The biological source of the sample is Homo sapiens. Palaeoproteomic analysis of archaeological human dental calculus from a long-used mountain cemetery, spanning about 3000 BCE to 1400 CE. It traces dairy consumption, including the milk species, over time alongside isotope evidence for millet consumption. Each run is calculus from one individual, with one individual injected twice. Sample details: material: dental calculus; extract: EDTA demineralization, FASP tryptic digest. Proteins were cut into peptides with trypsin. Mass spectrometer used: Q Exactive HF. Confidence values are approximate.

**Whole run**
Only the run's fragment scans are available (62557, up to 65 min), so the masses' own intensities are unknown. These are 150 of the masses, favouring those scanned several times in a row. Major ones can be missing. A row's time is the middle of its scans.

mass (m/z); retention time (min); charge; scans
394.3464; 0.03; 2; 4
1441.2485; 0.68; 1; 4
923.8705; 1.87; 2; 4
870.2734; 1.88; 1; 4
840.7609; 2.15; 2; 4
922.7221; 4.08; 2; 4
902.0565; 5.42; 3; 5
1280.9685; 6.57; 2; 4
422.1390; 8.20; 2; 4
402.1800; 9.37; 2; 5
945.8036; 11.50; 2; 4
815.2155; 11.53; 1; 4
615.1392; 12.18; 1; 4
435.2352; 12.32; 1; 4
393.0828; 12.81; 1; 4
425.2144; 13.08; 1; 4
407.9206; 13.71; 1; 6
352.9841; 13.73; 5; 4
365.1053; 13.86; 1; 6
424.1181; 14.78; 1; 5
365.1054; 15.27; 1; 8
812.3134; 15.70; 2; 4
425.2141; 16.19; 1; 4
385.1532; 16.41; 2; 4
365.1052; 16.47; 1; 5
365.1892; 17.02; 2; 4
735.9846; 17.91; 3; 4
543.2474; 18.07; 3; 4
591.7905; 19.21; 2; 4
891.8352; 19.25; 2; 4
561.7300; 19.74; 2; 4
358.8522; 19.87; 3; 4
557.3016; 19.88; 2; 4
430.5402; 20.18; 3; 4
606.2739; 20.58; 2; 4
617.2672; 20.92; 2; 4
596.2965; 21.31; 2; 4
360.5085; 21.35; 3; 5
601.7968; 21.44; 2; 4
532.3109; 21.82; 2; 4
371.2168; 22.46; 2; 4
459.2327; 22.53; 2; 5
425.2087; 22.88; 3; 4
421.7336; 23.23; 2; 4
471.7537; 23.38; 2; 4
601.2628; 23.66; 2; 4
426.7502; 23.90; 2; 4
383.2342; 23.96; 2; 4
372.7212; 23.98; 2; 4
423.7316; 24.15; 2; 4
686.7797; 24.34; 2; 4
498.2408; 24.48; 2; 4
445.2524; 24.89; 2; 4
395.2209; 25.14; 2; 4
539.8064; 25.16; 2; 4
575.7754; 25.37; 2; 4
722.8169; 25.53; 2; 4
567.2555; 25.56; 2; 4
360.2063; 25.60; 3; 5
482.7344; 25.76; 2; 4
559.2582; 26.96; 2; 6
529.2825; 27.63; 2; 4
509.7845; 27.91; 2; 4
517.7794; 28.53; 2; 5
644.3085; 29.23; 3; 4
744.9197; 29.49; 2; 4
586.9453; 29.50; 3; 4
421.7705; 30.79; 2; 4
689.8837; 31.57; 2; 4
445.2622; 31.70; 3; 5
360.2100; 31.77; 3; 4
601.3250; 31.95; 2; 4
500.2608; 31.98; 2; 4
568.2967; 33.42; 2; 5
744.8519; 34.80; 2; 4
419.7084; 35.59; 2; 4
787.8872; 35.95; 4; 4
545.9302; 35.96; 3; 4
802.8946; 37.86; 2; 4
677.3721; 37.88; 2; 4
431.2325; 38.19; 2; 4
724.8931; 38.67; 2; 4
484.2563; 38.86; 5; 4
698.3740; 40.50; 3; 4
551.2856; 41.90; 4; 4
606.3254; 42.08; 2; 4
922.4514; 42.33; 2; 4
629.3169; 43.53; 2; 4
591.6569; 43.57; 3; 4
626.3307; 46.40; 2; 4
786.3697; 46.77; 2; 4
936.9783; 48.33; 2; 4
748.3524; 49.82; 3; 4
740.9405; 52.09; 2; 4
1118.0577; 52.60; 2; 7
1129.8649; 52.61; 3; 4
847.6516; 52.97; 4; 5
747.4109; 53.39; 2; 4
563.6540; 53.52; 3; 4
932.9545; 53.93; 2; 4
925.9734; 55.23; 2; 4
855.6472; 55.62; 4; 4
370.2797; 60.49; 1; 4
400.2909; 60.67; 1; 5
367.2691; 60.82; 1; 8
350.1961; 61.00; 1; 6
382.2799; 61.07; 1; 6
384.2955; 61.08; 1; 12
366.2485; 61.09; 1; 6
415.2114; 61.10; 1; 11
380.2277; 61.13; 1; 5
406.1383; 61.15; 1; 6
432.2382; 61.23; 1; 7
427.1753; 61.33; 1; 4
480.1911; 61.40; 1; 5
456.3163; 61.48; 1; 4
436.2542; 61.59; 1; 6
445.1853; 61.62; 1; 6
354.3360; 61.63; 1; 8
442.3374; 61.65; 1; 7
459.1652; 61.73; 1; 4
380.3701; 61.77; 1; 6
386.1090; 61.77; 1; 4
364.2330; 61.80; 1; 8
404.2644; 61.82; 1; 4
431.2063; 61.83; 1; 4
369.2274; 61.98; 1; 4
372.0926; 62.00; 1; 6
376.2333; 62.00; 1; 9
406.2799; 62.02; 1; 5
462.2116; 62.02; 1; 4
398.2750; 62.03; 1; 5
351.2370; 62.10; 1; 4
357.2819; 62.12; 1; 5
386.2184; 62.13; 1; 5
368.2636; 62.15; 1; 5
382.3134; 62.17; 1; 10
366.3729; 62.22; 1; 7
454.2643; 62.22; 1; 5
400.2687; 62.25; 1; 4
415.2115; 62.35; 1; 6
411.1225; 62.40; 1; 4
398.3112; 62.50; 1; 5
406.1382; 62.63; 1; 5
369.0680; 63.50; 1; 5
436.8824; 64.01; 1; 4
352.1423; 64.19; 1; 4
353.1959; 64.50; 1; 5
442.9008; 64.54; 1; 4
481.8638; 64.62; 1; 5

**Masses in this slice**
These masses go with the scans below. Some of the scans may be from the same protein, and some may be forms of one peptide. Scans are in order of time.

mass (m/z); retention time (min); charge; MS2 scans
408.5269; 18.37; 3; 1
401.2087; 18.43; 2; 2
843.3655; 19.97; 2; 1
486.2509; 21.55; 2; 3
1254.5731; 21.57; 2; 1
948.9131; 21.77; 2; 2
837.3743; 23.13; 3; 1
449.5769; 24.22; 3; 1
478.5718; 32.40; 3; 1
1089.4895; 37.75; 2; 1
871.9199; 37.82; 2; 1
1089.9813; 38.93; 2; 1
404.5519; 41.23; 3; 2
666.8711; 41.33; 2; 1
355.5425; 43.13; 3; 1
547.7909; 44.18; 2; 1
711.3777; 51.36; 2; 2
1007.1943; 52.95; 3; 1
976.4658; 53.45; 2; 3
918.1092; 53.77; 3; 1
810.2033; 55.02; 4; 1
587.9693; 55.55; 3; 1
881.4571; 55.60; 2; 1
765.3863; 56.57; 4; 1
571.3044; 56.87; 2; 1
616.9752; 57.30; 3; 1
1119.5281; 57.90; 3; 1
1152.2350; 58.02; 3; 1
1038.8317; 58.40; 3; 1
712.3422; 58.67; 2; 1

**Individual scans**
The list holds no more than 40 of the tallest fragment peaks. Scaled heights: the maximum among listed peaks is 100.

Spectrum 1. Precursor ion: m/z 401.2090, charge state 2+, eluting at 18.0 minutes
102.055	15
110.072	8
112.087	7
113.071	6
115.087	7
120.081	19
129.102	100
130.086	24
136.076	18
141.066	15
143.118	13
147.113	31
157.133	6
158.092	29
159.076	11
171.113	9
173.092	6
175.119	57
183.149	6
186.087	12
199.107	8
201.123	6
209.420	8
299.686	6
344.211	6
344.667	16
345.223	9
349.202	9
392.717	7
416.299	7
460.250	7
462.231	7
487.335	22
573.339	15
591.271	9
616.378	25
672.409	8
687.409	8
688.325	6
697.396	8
Assignment: IPEATN(+0.98)R
Certainty: confident, 98%
Source protein: Antithrombin-III (SERPINC1, P01008)
Identified fragments:
- y1, 175.12
- y4, 462.23
- y5, 591.27
- y6, 688.33
- y6++, 344.67
- y1-NH3, 158.09
- a2, 183.15
- imm(E), 102.06
- imm(R-NH3), 112.09

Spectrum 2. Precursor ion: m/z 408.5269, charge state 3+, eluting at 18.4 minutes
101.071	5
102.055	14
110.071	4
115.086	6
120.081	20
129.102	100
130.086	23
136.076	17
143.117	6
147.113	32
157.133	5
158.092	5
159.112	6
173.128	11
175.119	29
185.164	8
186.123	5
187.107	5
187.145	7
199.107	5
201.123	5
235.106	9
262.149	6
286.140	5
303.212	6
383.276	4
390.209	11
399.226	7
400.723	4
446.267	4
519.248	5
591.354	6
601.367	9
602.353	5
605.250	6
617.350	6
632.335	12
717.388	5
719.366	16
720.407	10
Assignment: DFKENAEQSR
Certainty: leaning, 80%
Source protein: Antithrombin-III (SERPINC1, P01008), if the peptide is right
Identified fragments:
- y1, 175.12
- y2, 262.15
- y3, 390.21
- y4, 519.25
- y1-NH3, 158.09
- a2, 235.11
- imm(Q), 101.07
- imm(E), 102.06
- imm(F), 120.08

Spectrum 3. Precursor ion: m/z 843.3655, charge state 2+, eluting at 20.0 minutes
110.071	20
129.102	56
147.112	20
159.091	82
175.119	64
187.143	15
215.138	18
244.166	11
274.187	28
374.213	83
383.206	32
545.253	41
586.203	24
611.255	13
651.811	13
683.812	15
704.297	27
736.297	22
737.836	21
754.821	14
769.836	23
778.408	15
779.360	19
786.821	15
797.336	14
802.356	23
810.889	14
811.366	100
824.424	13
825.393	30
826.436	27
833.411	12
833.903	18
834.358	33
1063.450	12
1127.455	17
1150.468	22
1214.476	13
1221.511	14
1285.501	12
Assignment: LTWASHEKM(+15.99)HEGDE
Certainty: confident, 99%
Source protein: Protein S100-A9 (S100A9, P06702)
Identified fragments:
- y5, 586.20
- y9, 1127.46
- y10, 1214.48
- y11, 1285.50
- y12++, 736.30
- y13++, 786.82
- b2, 215.14
- b7, 825.39
- b11++, 683.81
- b13++, 769.84
- y7-CH4SO, 797.34
- y10-CH4SO, 1150.47
- y11-CH4SO, 1221.51
- y12-CH4SO++, 704.30
- y13-CH4SO++, 754.82
- b3-H2O, 383.21
- a2, 187.14
- precursor-CH4SO++, 811.37
- precursor-H2O++, 834.36
- imm(H), 110.07
- imm(W), 159.09

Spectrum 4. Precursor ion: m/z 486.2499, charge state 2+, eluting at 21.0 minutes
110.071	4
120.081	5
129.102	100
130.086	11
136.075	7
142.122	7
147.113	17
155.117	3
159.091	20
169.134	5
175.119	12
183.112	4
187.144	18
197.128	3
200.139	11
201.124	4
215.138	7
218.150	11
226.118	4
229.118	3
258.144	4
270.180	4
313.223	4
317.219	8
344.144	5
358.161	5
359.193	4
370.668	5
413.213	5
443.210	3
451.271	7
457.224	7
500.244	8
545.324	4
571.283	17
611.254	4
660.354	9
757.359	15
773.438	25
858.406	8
Against scan 3, this peptide measures about 714.23 Da lighter. Shared peaks include that scan's b2. Moved by the same mass: scan 3's y9 to 413.21 (y3 here), y10 to 500.24 (y4 here), y11 to 571.28 (y5 here).
Assignment: LTWASHEK
Certainty: confident, 99%
Source protein: Protein S100-A9 (S100A9, P06702)
Identified fragments:
- y1, 147.11
- y3, 413.21
- y4, 500.24
- y5, 571.28
- y6, 757.36
- y7, 858.41
- b2, 215.14
- y1-H2O, 129.10
- y1-NH3, 130.09
- y2-H2O, 258.14
- y6-NH3++, 370.67
- b2-H2O, 197.13
- a2, 187.14
- imm(H), 110.07
- imm(W), 159.09

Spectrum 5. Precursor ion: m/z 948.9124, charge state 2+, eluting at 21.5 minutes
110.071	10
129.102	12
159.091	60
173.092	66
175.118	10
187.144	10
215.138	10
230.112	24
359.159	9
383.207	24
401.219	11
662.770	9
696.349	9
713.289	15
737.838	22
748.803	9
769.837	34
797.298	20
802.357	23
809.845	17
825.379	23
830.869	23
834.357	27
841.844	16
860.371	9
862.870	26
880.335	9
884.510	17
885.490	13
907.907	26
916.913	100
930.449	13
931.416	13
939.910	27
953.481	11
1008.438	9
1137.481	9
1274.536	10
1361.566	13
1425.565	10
Compared with scan 3, this peptide measures about 211.09 Da heavier. Recurring here: that scan's b2, b7 and b13++. Shifted by that mass, divided by the ion's charge: scan 3's y5 to 797.30 (y8 here), y10 to 1425.57 (y13 here), y12++ to 841.84 (y15++ here).
Assignment: LTWASHEKM(+15.99)HEGDEGPG
Certainty: confident, 99%
Source protein: Protein S100-A9 (S100A9, P06702)
Identified fragments:
- y2, 173.09
- y3, 230.11
- y4, 359.16
- y8, 797.30
- y13, 1425.57
- y13++, 713.29
- y14++, 748.80
- y15++, 841.84
- b2, 215.14
- b3, 401.22
- b6, 696.35
- b7, 825.38
- b8, 953.48
- b13++, 769.84
- b14++, 834.36
- b15++, 862.87
- y9-CH4SO, 880.34
- y10-CH4SO, 1008.44
- y11-CH4SO, 1137.48
- y12-CH4SO, 1274.54
- y13-CH4SO, 1361.57
- y15-CH4SO++, 809.85
- b3-H2O, 383.21
- a2, 187.14
- precursor-CH4SO++, 916.91
- precursor-H2O++, 939.91
- imm(H), 110.07
- imm(W), 159.09

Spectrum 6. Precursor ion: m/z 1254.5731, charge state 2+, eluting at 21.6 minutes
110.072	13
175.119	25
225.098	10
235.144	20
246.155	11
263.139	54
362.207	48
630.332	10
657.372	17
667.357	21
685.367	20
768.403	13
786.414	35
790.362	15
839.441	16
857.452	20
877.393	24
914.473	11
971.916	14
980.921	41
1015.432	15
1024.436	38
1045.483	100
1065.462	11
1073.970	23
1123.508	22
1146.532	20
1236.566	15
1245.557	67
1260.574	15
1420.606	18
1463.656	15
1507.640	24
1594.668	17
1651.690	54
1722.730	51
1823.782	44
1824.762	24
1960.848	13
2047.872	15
Assignment: YVVVSHTAGSSC(+57.02)NTPASC(+57.02)QQQAR
Certainty: confident, 99%
Source protein: Peptidoglycan recognition protein 1 (PGLYRP1, O75594)
Identified fragments:
- y1, 175.12
- y2, 246.16
- y5, 630.33
- y6, 790.36
- y7, 877.39
- y9, 1045.48
- y10, 1146.53
- y11, 1260.57
- y12, 1420.61
- y13, 1507.64
- y14, 1594.67
- y15, 1651.69
- y16, 1722.73
- y17, 1823.78
- y18, 1960.85
- y18++, 980.92
- y19, 2047.87
- y19++, 1024.44
- y20++, 1073.97
- y21++, 1123.51
- b2, 263.14
- b3, 362.21
- b6, 685.37
- b7, 786.41
- b8, 857.45
- b9, 914.47
- b14, 1463.66
- y18-H2O++, 971.92
- y19-H2O++, 1015.43
- y20-NH3++, 1065.46
- b6-H2O, 667.36
- b7-H2O, 768.40
- b8-H2O, 839.44
- a2, 235.14
- a6, 657.37
- precursor-H2O++, 1245.56
- internal SH, 225.10
- imm(H), 110.07

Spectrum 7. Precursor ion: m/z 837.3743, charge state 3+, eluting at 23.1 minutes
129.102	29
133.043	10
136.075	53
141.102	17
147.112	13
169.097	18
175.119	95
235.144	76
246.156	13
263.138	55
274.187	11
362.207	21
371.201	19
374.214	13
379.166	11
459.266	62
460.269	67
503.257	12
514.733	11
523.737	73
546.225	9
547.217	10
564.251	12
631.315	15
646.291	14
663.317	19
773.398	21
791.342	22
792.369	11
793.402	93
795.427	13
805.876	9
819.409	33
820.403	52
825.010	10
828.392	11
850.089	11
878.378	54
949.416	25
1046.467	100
Compared with scan 6, the neutral mass is about 1.97 Da heavier. The peaks in common include scan 6's b2, b3, y1 and y2.
Assignment: YVVVSHTAGSSC(+57.02)N(+0.98)TPASC(+57.02)QQ(+0.98)QAR
Certainty: tentative, 60%
Other contenders: YVVVSHTAGSSC(+57.02)NTPASC(+57.02)QQ(+0.98)QAR isolated at M+1, doubtful, 20%; YVVVSHTAGSSC(+57.02)N(+0.98)TPASC(+57.02)QQQ(+0.98)AR, doubtful, 5%
Source protein: Peptidoglycan recognition protein 1 (PGLYRP1, O75594)
Identified fragments for the leading candidate:
- y1, 175.12
- y2, 246.16
- y3, 374.21
- y4, 503.26
- y5, 631.32
- y6, 791.34
- y7, 878.38
- y8, 949.42
- y9, 1046.47
- y9++, 523.74
- b2, 263.14
- b3, 362.21
- y9-H2O++, 514.73
- a2, 235.14
- internal PA-CO, 141.10
- internal PA, 169.10
- imm(C(cam)), 133.04
- imm(Y), 136.08

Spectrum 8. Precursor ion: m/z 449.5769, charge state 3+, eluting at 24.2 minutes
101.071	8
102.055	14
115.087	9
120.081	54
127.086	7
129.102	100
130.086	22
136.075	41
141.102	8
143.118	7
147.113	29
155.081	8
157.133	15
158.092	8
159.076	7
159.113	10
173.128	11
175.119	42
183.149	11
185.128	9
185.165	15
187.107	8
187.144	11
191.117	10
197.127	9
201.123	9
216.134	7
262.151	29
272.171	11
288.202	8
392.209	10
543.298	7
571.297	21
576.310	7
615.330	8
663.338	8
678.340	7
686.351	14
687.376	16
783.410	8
Assignment: RVWELSKAN(+0.98)SR
Certainty: fairly confident, 95%
Source protein: Antithrombin-III (SERPINC1, P01008)
Identified fragments:
- y1, 175.12
- y2, 262.15
- y5, 576.31
- y6, 663.34
- b4, 571.30
- y1-NH3, 158.09
- b2-NH3++, 120.08
- imm(E), 102.06

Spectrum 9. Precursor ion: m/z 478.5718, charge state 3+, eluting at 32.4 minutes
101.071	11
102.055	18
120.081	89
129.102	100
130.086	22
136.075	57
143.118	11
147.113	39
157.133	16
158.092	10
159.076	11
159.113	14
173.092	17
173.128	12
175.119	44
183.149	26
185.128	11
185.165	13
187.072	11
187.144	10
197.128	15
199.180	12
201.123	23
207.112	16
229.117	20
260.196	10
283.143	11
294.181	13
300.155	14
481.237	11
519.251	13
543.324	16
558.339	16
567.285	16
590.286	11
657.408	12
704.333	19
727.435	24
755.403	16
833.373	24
Assignment: PLDFKENAEQSR
Certainty: confident, 99%
Source protein: Antithrombin-III (SERPINC1, P01008)
Identified fragments:
- y1, 175.12
- y4, 519.25
- y5, 590.29
- y6, 704.33
- y7, 833.37
- y8++, 481.24
- y1-NH3, 158.09
- a2, 183.15
- imm(Q), 101.07
- imm(E), 102.06
- imm(F), 120.08

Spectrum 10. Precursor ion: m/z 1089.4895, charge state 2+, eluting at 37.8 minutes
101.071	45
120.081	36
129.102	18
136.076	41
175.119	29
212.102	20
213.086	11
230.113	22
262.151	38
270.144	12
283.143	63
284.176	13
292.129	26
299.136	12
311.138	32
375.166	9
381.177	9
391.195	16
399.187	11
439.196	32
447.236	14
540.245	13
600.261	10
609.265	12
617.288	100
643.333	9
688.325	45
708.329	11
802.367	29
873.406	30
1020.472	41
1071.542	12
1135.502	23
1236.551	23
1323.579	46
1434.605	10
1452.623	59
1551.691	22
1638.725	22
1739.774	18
Assignment: FYQTSVESTDFANAPEESR
Certainty: confident, 99%
Source protein: Serpin B4 (SERPINB4, P48594)
Identified fragments:
- y1, 175.12
- y2, 262.15
- y3, 391.20
- y5, 617.29
- y6, 688.33
- y7, 802.37
- y8, 873.41
- y9, 1020.47
- y10, 1135.50
- y11, 1236.55
- y12, 1323.58
- y13, 1452.62
- y14, 1551.69
- y15, 1638.73
- y16, 1739.77
- b2, 311.14
- b3, 439.20
- b4, 540.25
- y5-NH3, 600.26
- y13-H2O, 1434.61
- b5-H2O, 609.27
- b6-H2O, 708.33
- a2, 283.14
- internal QT-H2O, 212.10
- internal QT, 230.11
- internal YQ, 292.13
- imm(Q), 101.07
- imm(F), 120.08
- imm(Y), 136.08

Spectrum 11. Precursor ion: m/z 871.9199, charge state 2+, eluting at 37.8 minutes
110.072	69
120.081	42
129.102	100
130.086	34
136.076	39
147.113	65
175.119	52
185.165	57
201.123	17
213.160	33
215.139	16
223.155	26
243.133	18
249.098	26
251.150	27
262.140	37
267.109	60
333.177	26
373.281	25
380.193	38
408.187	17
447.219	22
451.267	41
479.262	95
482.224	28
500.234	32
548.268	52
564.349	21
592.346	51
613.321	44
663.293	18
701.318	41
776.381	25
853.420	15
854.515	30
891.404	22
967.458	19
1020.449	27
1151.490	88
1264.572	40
Assignment: VIEHIMEDLDTNADK
Certainty: confident, 99%
Source protein: Protein S100-A9 (S100A9, P06702)
Identified fragments:
- y1, 147.11
- y2, 262.14
- y3, 333.18
- y4, 447.22
- y5, 548.27
- y6, 663.29
- y7, 776.38
- y8, 891.40
- y9, 1020.45
- y10, 1151.49
- y11, 1264.57
- y12++, 701.32
- b2, 213.16
- b4, 479.26
- b5, 592.35
- b8, 967.46
- y1-H2O, 129.10
- y1-NH3, 130.09
- a2, 185.17
- a4, 451.27
- a5, 564.35
- internal IE-CO, 215.14
- internal HI-CO, 223.16
- internal IE, 243.13
- internal EH-H2O, 249.10
- internal HI, 251.15
- internal EH, 267.11
- internal IEH, 380.19
- imm(H), 110.07

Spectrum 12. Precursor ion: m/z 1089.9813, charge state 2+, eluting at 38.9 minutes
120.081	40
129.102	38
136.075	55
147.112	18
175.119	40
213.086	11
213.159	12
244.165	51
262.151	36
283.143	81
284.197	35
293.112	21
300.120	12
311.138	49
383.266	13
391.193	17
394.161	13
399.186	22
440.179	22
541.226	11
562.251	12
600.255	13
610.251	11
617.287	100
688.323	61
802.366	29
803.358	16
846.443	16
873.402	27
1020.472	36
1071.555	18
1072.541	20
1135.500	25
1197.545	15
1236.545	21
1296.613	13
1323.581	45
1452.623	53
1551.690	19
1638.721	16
Compared with scan 10, the neutral mass is about 0.98 Da heavier. Shared peaks include that scan's y8, y9, y10, y11, y12, y13, y14 and y15. Shifted by that mass: that scan's b3 to 440.18, b4 to 541.23.
Assignment: FYQ(+0.98)TSVESTDFANAPEESR
Certainty: confident, 99%
Source protein: Serpin B4 (SERPINB4, P48594)
Identified fragments:
- y1, 175.12
- y2, 262.15
- y3, 391.19
- y5, 617.29
- y6, 688.32
- y7, 802.37
- y8, 873.40
- y9, 1020.47
- y10, 1135.50
- y11, 1236.55
- y12, 1323.58
- y13, 1452.62
- y14, 1551.69
- y15, 1638.72
- b2, 311.14
- b3, 440.18
- b4, 541.23
- y5-NH3, 600.26
- b5-H2O, 610.25
- a2, 283.14
- internal YQ(+0.98), 293.11
- internal YQ(+0.98)T, 394.16
- imm(F), 120.08
- imm(Y), 136.08

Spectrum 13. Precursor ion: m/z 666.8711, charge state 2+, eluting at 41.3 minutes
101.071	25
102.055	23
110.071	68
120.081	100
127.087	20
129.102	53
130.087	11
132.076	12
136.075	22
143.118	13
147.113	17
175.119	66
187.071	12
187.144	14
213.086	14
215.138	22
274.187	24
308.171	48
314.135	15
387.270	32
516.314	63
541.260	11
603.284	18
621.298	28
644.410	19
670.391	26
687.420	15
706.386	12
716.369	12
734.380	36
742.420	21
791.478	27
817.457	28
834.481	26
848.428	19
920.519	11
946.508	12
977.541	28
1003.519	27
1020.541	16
Assignment: LNQGEFKELVR
Certainty: confident, 99%
Source protein: Protein S100-A9 (S100A9, P06702)
Identified fragments:
- y1, 175.12
- y2, 274.19
- y3, 387.27
- y4, 516.31
- y5, 644.41
- y6, 791.48
- y7, 920.52
- y8, 977.54
- imm(Q), 101.07
- imm(E), 102.06
- imm(F), 120.08

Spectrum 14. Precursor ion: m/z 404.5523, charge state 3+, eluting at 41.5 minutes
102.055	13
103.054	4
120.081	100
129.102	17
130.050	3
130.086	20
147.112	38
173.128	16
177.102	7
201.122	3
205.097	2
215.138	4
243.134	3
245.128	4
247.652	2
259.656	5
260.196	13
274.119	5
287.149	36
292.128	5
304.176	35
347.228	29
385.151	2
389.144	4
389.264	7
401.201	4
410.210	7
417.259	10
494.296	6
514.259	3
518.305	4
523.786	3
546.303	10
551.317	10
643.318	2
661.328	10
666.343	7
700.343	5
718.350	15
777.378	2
Assignment: FRIEDGFSLK
Certainty: confident, 99%
Source protein: Antithrombin-III (SERPINC1, P01008)
Identified fragments:
- y1, 147.11
- y2, 260.20
- y3, 347.23
- y4, 494.30
- y4++, 247.65
- y5, 551.32
- y6, 666.34
- b2, 304.18
- b3, 417.26
- b4, 546.30
- b5, 661.33
- b6, 718.35
- y1-H2O, 129.10
- y1-NH3, 130.09
- y7-H2O, 777.38
- y9-H2O++, 523.79
- b2-NH3, 287.15
- b5-H2O, 643.32
- b6-H2O, 700.34
- a3, 389.26
- a4, 518.31
- internal SL-CO, 173.13
- internal GF-CO, 177.10
- internal SL, 201.12
- internal GF, 205.10
- internal IE-CO, 215.14
- internal IE, 243.13
- internal GFS-H2O, 274.12
- internal GFS, 292.13
- internal RIED, 514.26
- imm(E), 102.06
- imm(F), 120.08

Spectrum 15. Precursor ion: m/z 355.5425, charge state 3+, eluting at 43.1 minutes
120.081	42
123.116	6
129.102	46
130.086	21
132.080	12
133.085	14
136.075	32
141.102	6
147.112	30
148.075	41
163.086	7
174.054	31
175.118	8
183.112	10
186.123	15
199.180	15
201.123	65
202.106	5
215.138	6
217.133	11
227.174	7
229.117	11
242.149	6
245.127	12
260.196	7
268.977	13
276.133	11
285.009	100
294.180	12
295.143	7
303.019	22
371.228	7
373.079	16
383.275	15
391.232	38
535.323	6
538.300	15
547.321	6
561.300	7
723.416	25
Assignment: IDAVKFMLK
Certainty: confident, 98%
Source protein: Ran-binding protein 17 (RANBP17, Q9H2T7)
Identified fragments:
- y1, 147.11
- y2, 260.20
- y3, 391.23
- y4, 538.30
- b2, 229.12
- y1-H2O, 129.10
- y1-NH3, 130.09
- a2, 201.12
- imm(F), 120.08

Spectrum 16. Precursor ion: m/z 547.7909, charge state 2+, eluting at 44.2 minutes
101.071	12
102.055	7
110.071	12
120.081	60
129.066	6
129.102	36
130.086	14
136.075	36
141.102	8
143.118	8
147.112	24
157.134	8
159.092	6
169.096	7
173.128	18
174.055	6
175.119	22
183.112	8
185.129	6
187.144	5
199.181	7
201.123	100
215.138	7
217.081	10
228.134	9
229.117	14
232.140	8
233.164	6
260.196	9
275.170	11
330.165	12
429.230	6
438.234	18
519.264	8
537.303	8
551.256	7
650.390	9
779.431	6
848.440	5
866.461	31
Assignment: DISELVYGAK
Certainty: confident, 99%
Source protein: Antithrombin-III (SERPINC1, P01008)
Identified fragments:
- y1, 147.11
- y3, 275.17
- y4, 438.23
- y5, 537.30
- y6, 650.39
- y7, 779.43
- y8, 866.46
- b2, 229.12
- y1-H2O, 129.10
- y1-NH3, 130.09
- a2, 201.12
- internal GA-CO, 101.07
- internal GA, 129.07
- internal SE, 217.08
- internal ISE, 330.17
- internal SELV, 429.23
- imm(E), 102.06
- imm(Y), 136.08

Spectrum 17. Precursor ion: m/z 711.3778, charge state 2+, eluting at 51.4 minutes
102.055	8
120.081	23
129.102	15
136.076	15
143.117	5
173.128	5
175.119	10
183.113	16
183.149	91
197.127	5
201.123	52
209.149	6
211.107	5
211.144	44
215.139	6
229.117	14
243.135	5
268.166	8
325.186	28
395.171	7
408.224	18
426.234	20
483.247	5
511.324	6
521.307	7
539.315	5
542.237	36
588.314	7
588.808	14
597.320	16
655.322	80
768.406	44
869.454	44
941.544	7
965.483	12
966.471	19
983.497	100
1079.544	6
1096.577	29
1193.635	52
Assignment: EVPLNTIIFM(+31.99)GR
Certainty: fairly confident, 90%
Source protein: Antithrombin-III (SERPINC1, P01008)
Identified fragments:
- y1, 175.12
- y3, 395.17
- y4, 542.24
- y5, 655.32
- y6, 768.41
- y7, 869.45
- y8, 983.50
- y9, 1096.58
- y10, 1193.64
- y10++, 597.32
- b2, 229.12
- y8-H2O, 965.48
- y8-NH3, 966.47
- y8-H2O++, 483.25
- y9-NH3, 1079.54
- y10-H2O++, 588.31
- y10-NH3++, 588.81
- b2-H2O, 211.11
- a1, 102.06
- a2, 201.12
- internal PL-CO, 183.15
- internal VP, 197.13
- internal PL, 211.14
- internal TI, 215.14
- internal PLN, 325.19
- internal PLNT, 426.23
- internal PLNTI, 539.32
- imm(F), 120.08

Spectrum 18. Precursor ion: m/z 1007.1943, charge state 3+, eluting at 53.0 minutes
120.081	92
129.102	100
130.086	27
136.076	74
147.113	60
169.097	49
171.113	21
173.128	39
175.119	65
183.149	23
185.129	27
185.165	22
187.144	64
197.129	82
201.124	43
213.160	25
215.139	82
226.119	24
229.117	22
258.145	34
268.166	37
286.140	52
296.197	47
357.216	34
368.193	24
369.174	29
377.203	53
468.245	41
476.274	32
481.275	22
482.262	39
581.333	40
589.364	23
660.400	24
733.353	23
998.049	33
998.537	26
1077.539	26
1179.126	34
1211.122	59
Assignment: no peptide assigned

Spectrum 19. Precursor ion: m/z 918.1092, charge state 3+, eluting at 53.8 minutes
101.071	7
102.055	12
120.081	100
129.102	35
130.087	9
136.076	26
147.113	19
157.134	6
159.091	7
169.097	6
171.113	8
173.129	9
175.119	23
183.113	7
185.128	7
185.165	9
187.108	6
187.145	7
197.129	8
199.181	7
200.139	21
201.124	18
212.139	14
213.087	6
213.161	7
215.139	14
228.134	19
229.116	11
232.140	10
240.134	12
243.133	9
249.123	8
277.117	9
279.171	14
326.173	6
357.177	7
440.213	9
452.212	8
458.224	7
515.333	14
Assignment: VIEHIM(+15.99)EDLDTNADKQLSFEEFI
Certainty: tentative, 40%
Source protein: Protein S100-A9 (S100A9, P06702), if the peptide is right
Identified fragments:
- y2, 279.17
- b2, 213.16
- b4++, 240.13
- a2, 185.17
- imm(Q), 101.07
- imm(E), 102.06
- imm(F), 120.08

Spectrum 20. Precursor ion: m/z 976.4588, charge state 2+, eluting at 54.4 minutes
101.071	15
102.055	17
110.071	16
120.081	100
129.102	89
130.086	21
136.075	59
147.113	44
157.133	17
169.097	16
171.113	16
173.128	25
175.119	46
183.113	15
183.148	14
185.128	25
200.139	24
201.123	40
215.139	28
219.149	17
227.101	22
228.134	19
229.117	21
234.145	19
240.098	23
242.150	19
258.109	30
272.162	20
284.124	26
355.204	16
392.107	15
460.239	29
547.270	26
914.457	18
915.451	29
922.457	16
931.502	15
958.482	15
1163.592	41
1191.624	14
Assignment: EQLQDM(+15.99)GLVDLFSPEKS
Certainty: leaning, 75%
Source protein: Antithrombin-III (SERPINC1, P01008), if the peptide is right
Identified fragments:
- y2, 234.15
- y4, 460.24
- y5, 547.27
- y8, 922.46
- y11, 1191.62
- b2, 258.11
- b2-H2O, 240.10
- a1, 102.06
- imm(Q), 101.07
- imm(F), 120.08

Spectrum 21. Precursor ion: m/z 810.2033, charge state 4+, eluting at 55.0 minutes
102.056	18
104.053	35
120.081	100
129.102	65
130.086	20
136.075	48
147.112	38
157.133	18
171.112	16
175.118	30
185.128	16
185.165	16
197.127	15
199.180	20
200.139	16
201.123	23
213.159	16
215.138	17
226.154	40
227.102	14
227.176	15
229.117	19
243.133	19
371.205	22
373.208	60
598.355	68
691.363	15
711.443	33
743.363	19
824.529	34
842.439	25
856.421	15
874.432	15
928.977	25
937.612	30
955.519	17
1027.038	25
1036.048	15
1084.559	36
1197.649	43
Assignment: RVAEGTQ(+0.98)VLELPFKGDDITMVLILPKPEK
Certainty: leaning, 80%
Source protein: Antithrombin-III (SERPINC1, P01008), if the peptide is right
Identified fragments:
- y1, 147.11
- y3, 373.21
- y5, 598.36
- y6, 711.44
- y7, 824.53
- y8, 937.61
- b7, 743.36
- b8, 842.44
- b9, 955.52
- b10, 1084.56
- b11, 1197.65
- b17++, 928.98
- b19++, 1036.05
- y1-H2O, 129.10
- y1-NH3, 130.09
- b2-NH3++, 120.08
- b19-H2O++, 1027.04
- internal VA, 171.11
- internal VL-CO, 185.17
- internal IT-H2O, 197.13
- internal LI-CO, 199.18
- internal Q(+0.98)V-CO, 201.12
- internal VL, 213.16
- internal IT, 215.14
- internal PK, 226.15
- internal PE, 227.10
- internal LI, 227.18
- internal Q(+0.98)V, 229.12
- internal LE, 243.13
- imm(E), 102.06
- imm(M), 104.05

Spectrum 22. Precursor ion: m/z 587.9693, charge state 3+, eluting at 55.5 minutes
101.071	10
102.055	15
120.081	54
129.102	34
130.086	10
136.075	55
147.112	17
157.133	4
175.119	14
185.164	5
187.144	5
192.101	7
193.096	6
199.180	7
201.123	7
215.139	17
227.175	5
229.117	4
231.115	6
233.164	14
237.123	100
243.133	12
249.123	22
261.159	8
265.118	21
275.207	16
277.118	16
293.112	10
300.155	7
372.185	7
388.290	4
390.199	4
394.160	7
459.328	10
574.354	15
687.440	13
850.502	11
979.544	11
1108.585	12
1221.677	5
Assignment: TYQ(+0.98)FLQ(+0.98)EYLDAIKK
Certainty: confident, 98%
Source protein: Serpin B4 (SERPINB4, P48594)
Identified fragments:
- y1, 147.11
- y2, 275.21
- y3, 388.29
- y4, 459.33
- y5, 574.35
- y6, 687.44
- y7, 850.50
- y8, 979.54
- y9, 1108.59
- y10, 1221.68
- b2, 265.12
- b3, 394.16
- y1-H2O, 129.10
- y1-NH3, 130.09
- a2, 237.12
- internal LD-CO, 201.12
- internal LQ(+0.98)-CO, 215.14
- internal LD, 229.12
- internal FL-CO, 233.16
- internal LQ(+0.98), 243.13
- internal Q(+0.98)F-CO, 249.12
- internal FL, 261.16
- internal Q(+0.98)F, 277.12
- internal YQ(+0.98), 293.11
- internal LDA, 300.16
- internal Q(+0.98)FL, 390.20
- imm(E), 102.06
- imm(F), 120.08
- imm(Y), 136.08

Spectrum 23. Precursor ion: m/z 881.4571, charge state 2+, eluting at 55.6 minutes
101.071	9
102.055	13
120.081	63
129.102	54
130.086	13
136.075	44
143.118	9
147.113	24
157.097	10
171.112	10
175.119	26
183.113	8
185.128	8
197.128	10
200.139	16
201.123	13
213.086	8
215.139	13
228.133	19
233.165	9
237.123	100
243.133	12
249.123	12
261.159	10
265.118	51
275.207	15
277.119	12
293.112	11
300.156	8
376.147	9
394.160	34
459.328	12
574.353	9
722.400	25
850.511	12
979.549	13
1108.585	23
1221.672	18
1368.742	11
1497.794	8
Same neutral mass as scan 22, at another charge and at about the same time. Recurring here: that scan's b3, y1, y2, y4, y5, y8, y9 and y10.
Assignment: TYQ(+0.98)FLQ(+0.98)EYLDAIKK
Certainty: confident, 98%
Source protein: Serpin B4 (SERPINB4, P48594)
Identified fragments:
- y1, 147.11
- y2, 275.21
- y4, 459.33
- y5, 574.35
- y8, 979.55
- y9, 1108.59
- y10, 1221.67
- y11, 1368.74
- y12, 1497.79
- b2, 265.12
- b3, 394.16
- y1-H2O, 129.10
- y1-NH3, 130.09
- b3-H2O, 376.15
- a2, 237.12
- internal AI, 185.13
- internal LQ(+0.98)-CO, 215.14
- internal FL-CO, 233.17
- internal LQ(+0.98), 243.13
- internal Q(+0.98)F-CO, 249.12
- internal FL, 261.16
- internal Q(+0.98)F, 277.12
- internal YQ(+0.98), 293.11
- internal LDA, 300.16
- imm(E), 102.06
- imm(F), 120.08
- imm(Y), 136.08

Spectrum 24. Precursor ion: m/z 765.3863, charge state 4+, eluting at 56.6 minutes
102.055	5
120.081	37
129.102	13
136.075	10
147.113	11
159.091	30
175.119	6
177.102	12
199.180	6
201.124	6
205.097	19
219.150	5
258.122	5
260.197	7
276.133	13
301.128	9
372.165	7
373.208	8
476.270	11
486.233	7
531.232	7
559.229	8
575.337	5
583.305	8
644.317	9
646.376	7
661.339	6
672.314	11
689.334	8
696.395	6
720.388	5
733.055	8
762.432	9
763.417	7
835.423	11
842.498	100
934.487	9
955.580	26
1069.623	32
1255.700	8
Assignment: FRIEDGFSLKEQLQDM(+15.99)GLVDLFSPEK isolated at M+1
Certainty: tentative, 55%
Source protein: Antithrombin-III (SERPINC1, P01008), if the peptide is right
Identified fragments:
- y1, 147.11
- y3, 373.21
- y6, 720.39
- y7, 835.42
- y8, 934.49
- b5, 661.34
- y1-H2O, 129.10
- imm(E), 102.06
- imm(F), 120.08

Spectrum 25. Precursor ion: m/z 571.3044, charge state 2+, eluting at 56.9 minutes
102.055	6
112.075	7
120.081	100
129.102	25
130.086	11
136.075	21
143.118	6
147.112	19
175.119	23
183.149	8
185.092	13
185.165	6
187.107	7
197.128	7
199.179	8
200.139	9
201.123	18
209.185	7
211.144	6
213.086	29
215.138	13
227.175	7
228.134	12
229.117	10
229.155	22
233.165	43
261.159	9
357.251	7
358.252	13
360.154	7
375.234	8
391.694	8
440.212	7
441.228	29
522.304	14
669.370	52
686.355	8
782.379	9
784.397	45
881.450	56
Assignment: LFPDFFTRV
Certainty: confident, 99%
Source protein: Myeloblastin (PRTN3, P24158)
Identified fragments:
- y3, 375.23
- y4, 522.30
- y5, 669.37
- y6, 784.40
- y7, 881.45
- y7++, 441.23
- b2, 261.16
- a2, 233.17
- internal PD-CO, 185.09
- internal PD, 213.09
- internal FPD, 360.15
- imm(F), 120.08

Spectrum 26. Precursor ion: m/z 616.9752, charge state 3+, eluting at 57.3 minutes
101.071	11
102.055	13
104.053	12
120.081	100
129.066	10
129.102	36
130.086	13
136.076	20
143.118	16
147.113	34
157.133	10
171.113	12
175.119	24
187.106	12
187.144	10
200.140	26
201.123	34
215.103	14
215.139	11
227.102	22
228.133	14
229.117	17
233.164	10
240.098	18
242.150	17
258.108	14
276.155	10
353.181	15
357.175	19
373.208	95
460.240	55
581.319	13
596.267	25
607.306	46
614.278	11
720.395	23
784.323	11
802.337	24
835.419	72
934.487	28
Assignment: EQLQDMGLVDLFSPEK
Certainty: confident, 99%
Source protein: Antithrombin-III (SERPINC1, P01008)
Identified fragments:
- y1, 147.11
- y2, 276.16
- y3, 373.21
- y3++, 187.11
- y4, 460.24
- y5, 607.31
- y6, 720.40
- y7, 835.42
- y8, 934.49
- b2, 258.11
- b5, 614.28
- b7, 802.34
- y1-H2O, 129.10
- y1-NH3, 130.09
- b2-H2O, 240.10
- b3-H2O, 353.18
- b5-H2O, 596.27
- b7-H2O, 784.32
- a1, 102.06
- internal GL-CO, 143.12
- internal GL, 171.11
- internal DL-CO, 201.12
- internal VD, 215.10
- internal PE, 227.10
- internal DL, 229.12
- internal QL, 242.15
- internal LQD, 357.18
- imm(Q), 101.07
- imm(M), 104.05
- imm(F), 120.08

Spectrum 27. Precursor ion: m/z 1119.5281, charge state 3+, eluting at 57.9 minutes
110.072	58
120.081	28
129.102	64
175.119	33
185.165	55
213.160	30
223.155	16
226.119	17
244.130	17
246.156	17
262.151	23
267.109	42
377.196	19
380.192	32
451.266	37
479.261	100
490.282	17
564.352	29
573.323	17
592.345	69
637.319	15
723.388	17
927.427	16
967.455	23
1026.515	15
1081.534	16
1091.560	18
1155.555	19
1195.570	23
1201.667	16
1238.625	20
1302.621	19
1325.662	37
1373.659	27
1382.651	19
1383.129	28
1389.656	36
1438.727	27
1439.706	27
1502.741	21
Assignment: VIEHIMEDLDTN(+0.98)ADKQLSFEEFIM(+15.99)LMAR isolated at M+1
Certainty: tentative, 50%
Other contenders: VIEHIMEDLDTN(+0.98)ADKQ(+0.98)LSFEEFIM(+15.99)LMAR, doubtful, 20%; VIEHIMEDLDTNADKQ(+0.98)LSFEEFIM(+15.99)LMAR isolated at M+1, doubtful, 15%
The extra dalton could be deamidation or an isotope peak.
Source protein: Protein S100-A9 (S100A9, P06702)
Identified fragments for the leading candidate:
- y1, 175.12
- y2, 246.16
- y3, 377.20
- y4, 490.28
- y5, 637.32
- y8, 1026.52
- y9, 1155.56
- y10, 1302.62
- y11, 1389.66
- y12, 1502.74
- b2, 213.16
- b4, 479.26
- b5, 592.35
- b6, 723.39
- b8, 967.46
- b10, 1195.57
- b16++, 927.43
- y9-CH4SO, 1091.56
- y10-CH4SO, 1238.63
- y11-CH4SO, 1325.66
- a2, 185.17
- a4, 451.27
- a5, 564.35
- internal DK, 244.13
- internal EH, 267.11
- internal IEH, 380.19
- imm(H), 110.07
- imm(F), 120.08

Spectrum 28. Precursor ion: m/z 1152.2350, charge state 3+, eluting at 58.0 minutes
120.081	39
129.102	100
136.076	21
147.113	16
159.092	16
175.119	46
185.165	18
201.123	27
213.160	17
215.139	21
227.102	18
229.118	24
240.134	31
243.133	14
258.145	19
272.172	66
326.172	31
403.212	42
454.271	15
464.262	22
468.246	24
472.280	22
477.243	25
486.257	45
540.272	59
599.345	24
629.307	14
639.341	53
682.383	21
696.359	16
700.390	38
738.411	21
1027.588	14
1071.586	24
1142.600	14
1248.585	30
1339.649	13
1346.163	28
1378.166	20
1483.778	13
Assignment: VEKELTPEVLQEWLDELEEM(+15.99)M(+15.99)LVVHMPR
Certainty: fairly confident, 85%
Source protein: Antithrombin-III (SERPINC1, P01008)
Identified fragments:
- y1, 175.12
- y2, 272.17
- y3, 403.21
- y4, 540.27
- y5, 639.34
- y6, 738.41
- y22++, 1378.17
- b2, 229.12
- b4, 486.26
- b5, 599.35
- b6, 700.39
- y11-CH4SO, 1339.65
- y22-CH4SO++, 1346.16
- b4-H2O, 468.25
- b6-H2O, 682.38
- a2, 201.12
- internal VL-CO, 185.17
- internal VL, 213.16
- internal LT, 215.14
- internal PE, 227.10
- internal EK-H2O, 240.13
- internal EL, 243.13
- internal EK, 258.15
- internal PEV, 326.17
- internal KELT, 472.28
- internal PEVLQE, 696.36
- imm(W), 159.09

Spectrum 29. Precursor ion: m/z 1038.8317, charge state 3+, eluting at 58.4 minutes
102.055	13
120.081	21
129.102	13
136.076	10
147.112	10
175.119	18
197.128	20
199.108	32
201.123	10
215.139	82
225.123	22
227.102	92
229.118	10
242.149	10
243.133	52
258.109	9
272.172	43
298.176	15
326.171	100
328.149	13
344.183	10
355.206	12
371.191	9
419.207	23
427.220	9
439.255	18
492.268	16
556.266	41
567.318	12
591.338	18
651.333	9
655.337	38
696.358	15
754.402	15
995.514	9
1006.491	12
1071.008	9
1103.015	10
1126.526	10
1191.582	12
Assignment: ELTPEVLQEWLDELEEM(+31.99)MLVVHM(+15.99)PR
Certainty: doubtful, 15%
Other contenders: ELTPEVLQEWLDELEEMM(+31.99)LVVHM(+15.99)PR, doubtful, 15%; ELTPEVLQEW(+31.99)LDELEEMMLVVHM(+15.99)PR, doubtful, 5%
The fragments leave the site open.
Source protein: Antithrombin-III (SERPINC1, P01008), if the peptide is right
Identified fragments for the leading candidate:
- y1, 175.12
- y2, 272.17
- y3, 419.21
- y4, 556.27
- y5, 655.34
- y6, 754.40
- b2, 243.13
- b3, 344.18
- y3-CH4SO, 355.21
- y4-CH4SO, 492.27
- y5-CH4SO, 591.34
- b2-H2O, 225.12
- b3-H2O, 326.17
- b6-H2O, 651.33
- a1, 102.06
- a2, 215.14
- internal TP, 199.11
- internal EV-CO, 201.12
- internal PE, 227.10
- internal EV, 229.12
- internal LQ, 242.15
- internal QE, 258.11
- internal TPE, 328.15
- internal LQE, 371.19
- internal TPEV, 427.22
- internal PEVL, 439.26
- internal PEVLQ, 567.32
- internal PEVLQE, 696.36

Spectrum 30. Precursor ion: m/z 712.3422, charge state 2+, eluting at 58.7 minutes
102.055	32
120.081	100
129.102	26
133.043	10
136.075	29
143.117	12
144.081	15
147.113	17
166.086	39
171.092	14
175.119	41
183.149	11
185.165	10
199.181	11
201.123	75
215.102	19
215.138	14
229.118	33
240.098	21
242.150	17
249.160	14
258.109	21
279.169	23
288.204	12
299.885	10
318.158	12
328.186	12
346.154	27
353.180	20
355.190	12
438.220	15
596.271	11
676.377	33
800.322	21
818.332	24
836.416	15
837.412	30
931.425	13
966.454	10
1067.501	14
Assignment: EQLQDM(+15.99)GLVDLF
Certainty: fairly confident, 90%
Source protein: Antithrombin-III (SERPINC1, P01008)
Identified fragments:
- y1, 166.09
- y2, 279.17
- b2, 258.11
- b7, 818.33
- b8, 931.43
- b2-H2O, 240.10
- b3-H2O, 353.18
- b5-H2O, 596.27
- b7-H2O, 800.32
- a1, 102.06
- internal LVD, 328.19
- imm(F), 120.08

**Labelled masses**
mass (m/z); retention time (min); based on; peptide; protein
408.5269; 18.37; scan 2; DFKENAEQSR (uncertain); SERPINC1, if the peptide is right
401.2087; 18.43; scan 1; IPEATN(+0.98)R; SERPINC1
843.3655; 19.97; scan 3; LTWASHEKM(+15.99)HEGDE; S100A9
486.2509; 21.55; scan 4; LTWASHEK; S100A9
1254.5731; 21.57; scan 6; YVVVSHTAGSSC(+57.02)NTPASC(+57.02)QQQAR; PGLYRP1
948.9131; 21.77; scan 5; LTWASHEKM(+15.99)HEGDEGPG; S100A9
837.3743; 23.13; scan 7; YVVVSHTAGSSC(+57.02)N(+0.98)TPASC(+57.02)QQ(+0.98)QAR (modification uncertain); PGLYRP1
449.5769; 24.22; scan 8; RVWELSKAN(+0.98)SR; SERPINC1
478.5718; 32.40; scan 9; PLDFKENAEQSR; SERPINC1
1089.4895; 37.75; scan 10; FYQTSVESTDFANAPEESR; SERPINB4
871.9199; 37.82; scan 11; VIEHIMEDLDTNADK; S100A9
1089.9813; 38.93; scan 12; FYQ(+0.98)TSVESTDFANAPEESR; SERPINB4
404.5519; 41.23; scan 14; FRIEDGFSLK; SERPINC1
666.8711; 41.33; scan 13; LNQGEFKELVR; S100A9
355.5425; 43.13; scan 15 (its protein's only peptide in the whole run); IDAVKFMLK; RANBP17 (rests on one peptide)
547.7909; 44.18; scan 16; DISELVYGAK; SERPINC1
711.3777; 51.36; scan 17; EVPLNTIIFM(+31.99)GR; SERPINC1
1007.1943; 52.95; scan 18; no label; -
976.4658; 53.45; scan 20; EQLQDM(+15.99)GLVDLFSPEKS (uncertain); SERPINC1, if the peptide is right
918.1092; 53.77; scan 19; VIEHIM(+15.99)EDLDTNADKQLSFEEFI (only a guess); S100A9, if the peptide is right
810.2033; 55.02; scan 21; RVAEGTQ(+0.98)VLELPFKGDDITMVLILPKPEK (uncertain); SERPINC1, if the peptide is right
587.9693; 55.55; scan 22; TYQ(+0.98)FLQ(+0.98)EYLDAIKK; SERPINB4
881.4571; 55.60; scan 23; TYQ(+0.98)FLQ(+0.98)EYLDAIKK; SERPINB4
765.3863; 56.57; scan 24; FRIEDGFSLKEQLQDM(+15.99)GLVDLFSPEK isolated at M+1 (uncertain); SERPINC1, if the peptide is right
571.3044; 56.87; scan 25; LFPDFFTRV; PRTN3
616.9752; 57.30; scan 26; EQLQDMGLVDLFSPEK; SERPINC1
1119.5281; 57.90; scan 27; VIEHIMEDLDTN(+0.98)ADKQLSFEEFIM(+15.99)LMAR isolated at M+1 (uncertain); S100A9
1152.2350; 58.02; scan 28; VEKELTPEVLQEWLDELEEM(+15.99)M(+15.99)LVVHMPR; SERPINC1
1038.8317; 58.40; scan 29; ELTPEVLQEWLDELEEM(+31.99)MLVVHM(+15.99)PR (only a guess); SERPINC1, if the peptide is right
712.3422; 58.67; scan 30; EQLQDM(+15.99)GLVDLF; SERPINC1

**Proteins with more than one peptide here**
- Scans 1, 8, 9, 14, 16, 17, 26, 28 and 30: 9 peptides of Antithrombin-III (SERPINC1, P01008). These scans cover residues 72-89, 192-201, 204-215, 327-380 and 446-457 of its 464 residues. Scans 2, 20, 21, 24 and 29 may belong here too.
- Scans 3, 4, 5, 11, 13 and 27: 6 peptides of Protein S100-A9 (S100A9, P06702). These scans cover residues 32-42 and 58-102 of its 114 residues. Scan 19 may belong here too.
- Scans 10, 12, 22 and 23: 2 peptides of Serpin B4 (SERPINB4, P48594). These scans cover residues 112-144 of its 390 residues.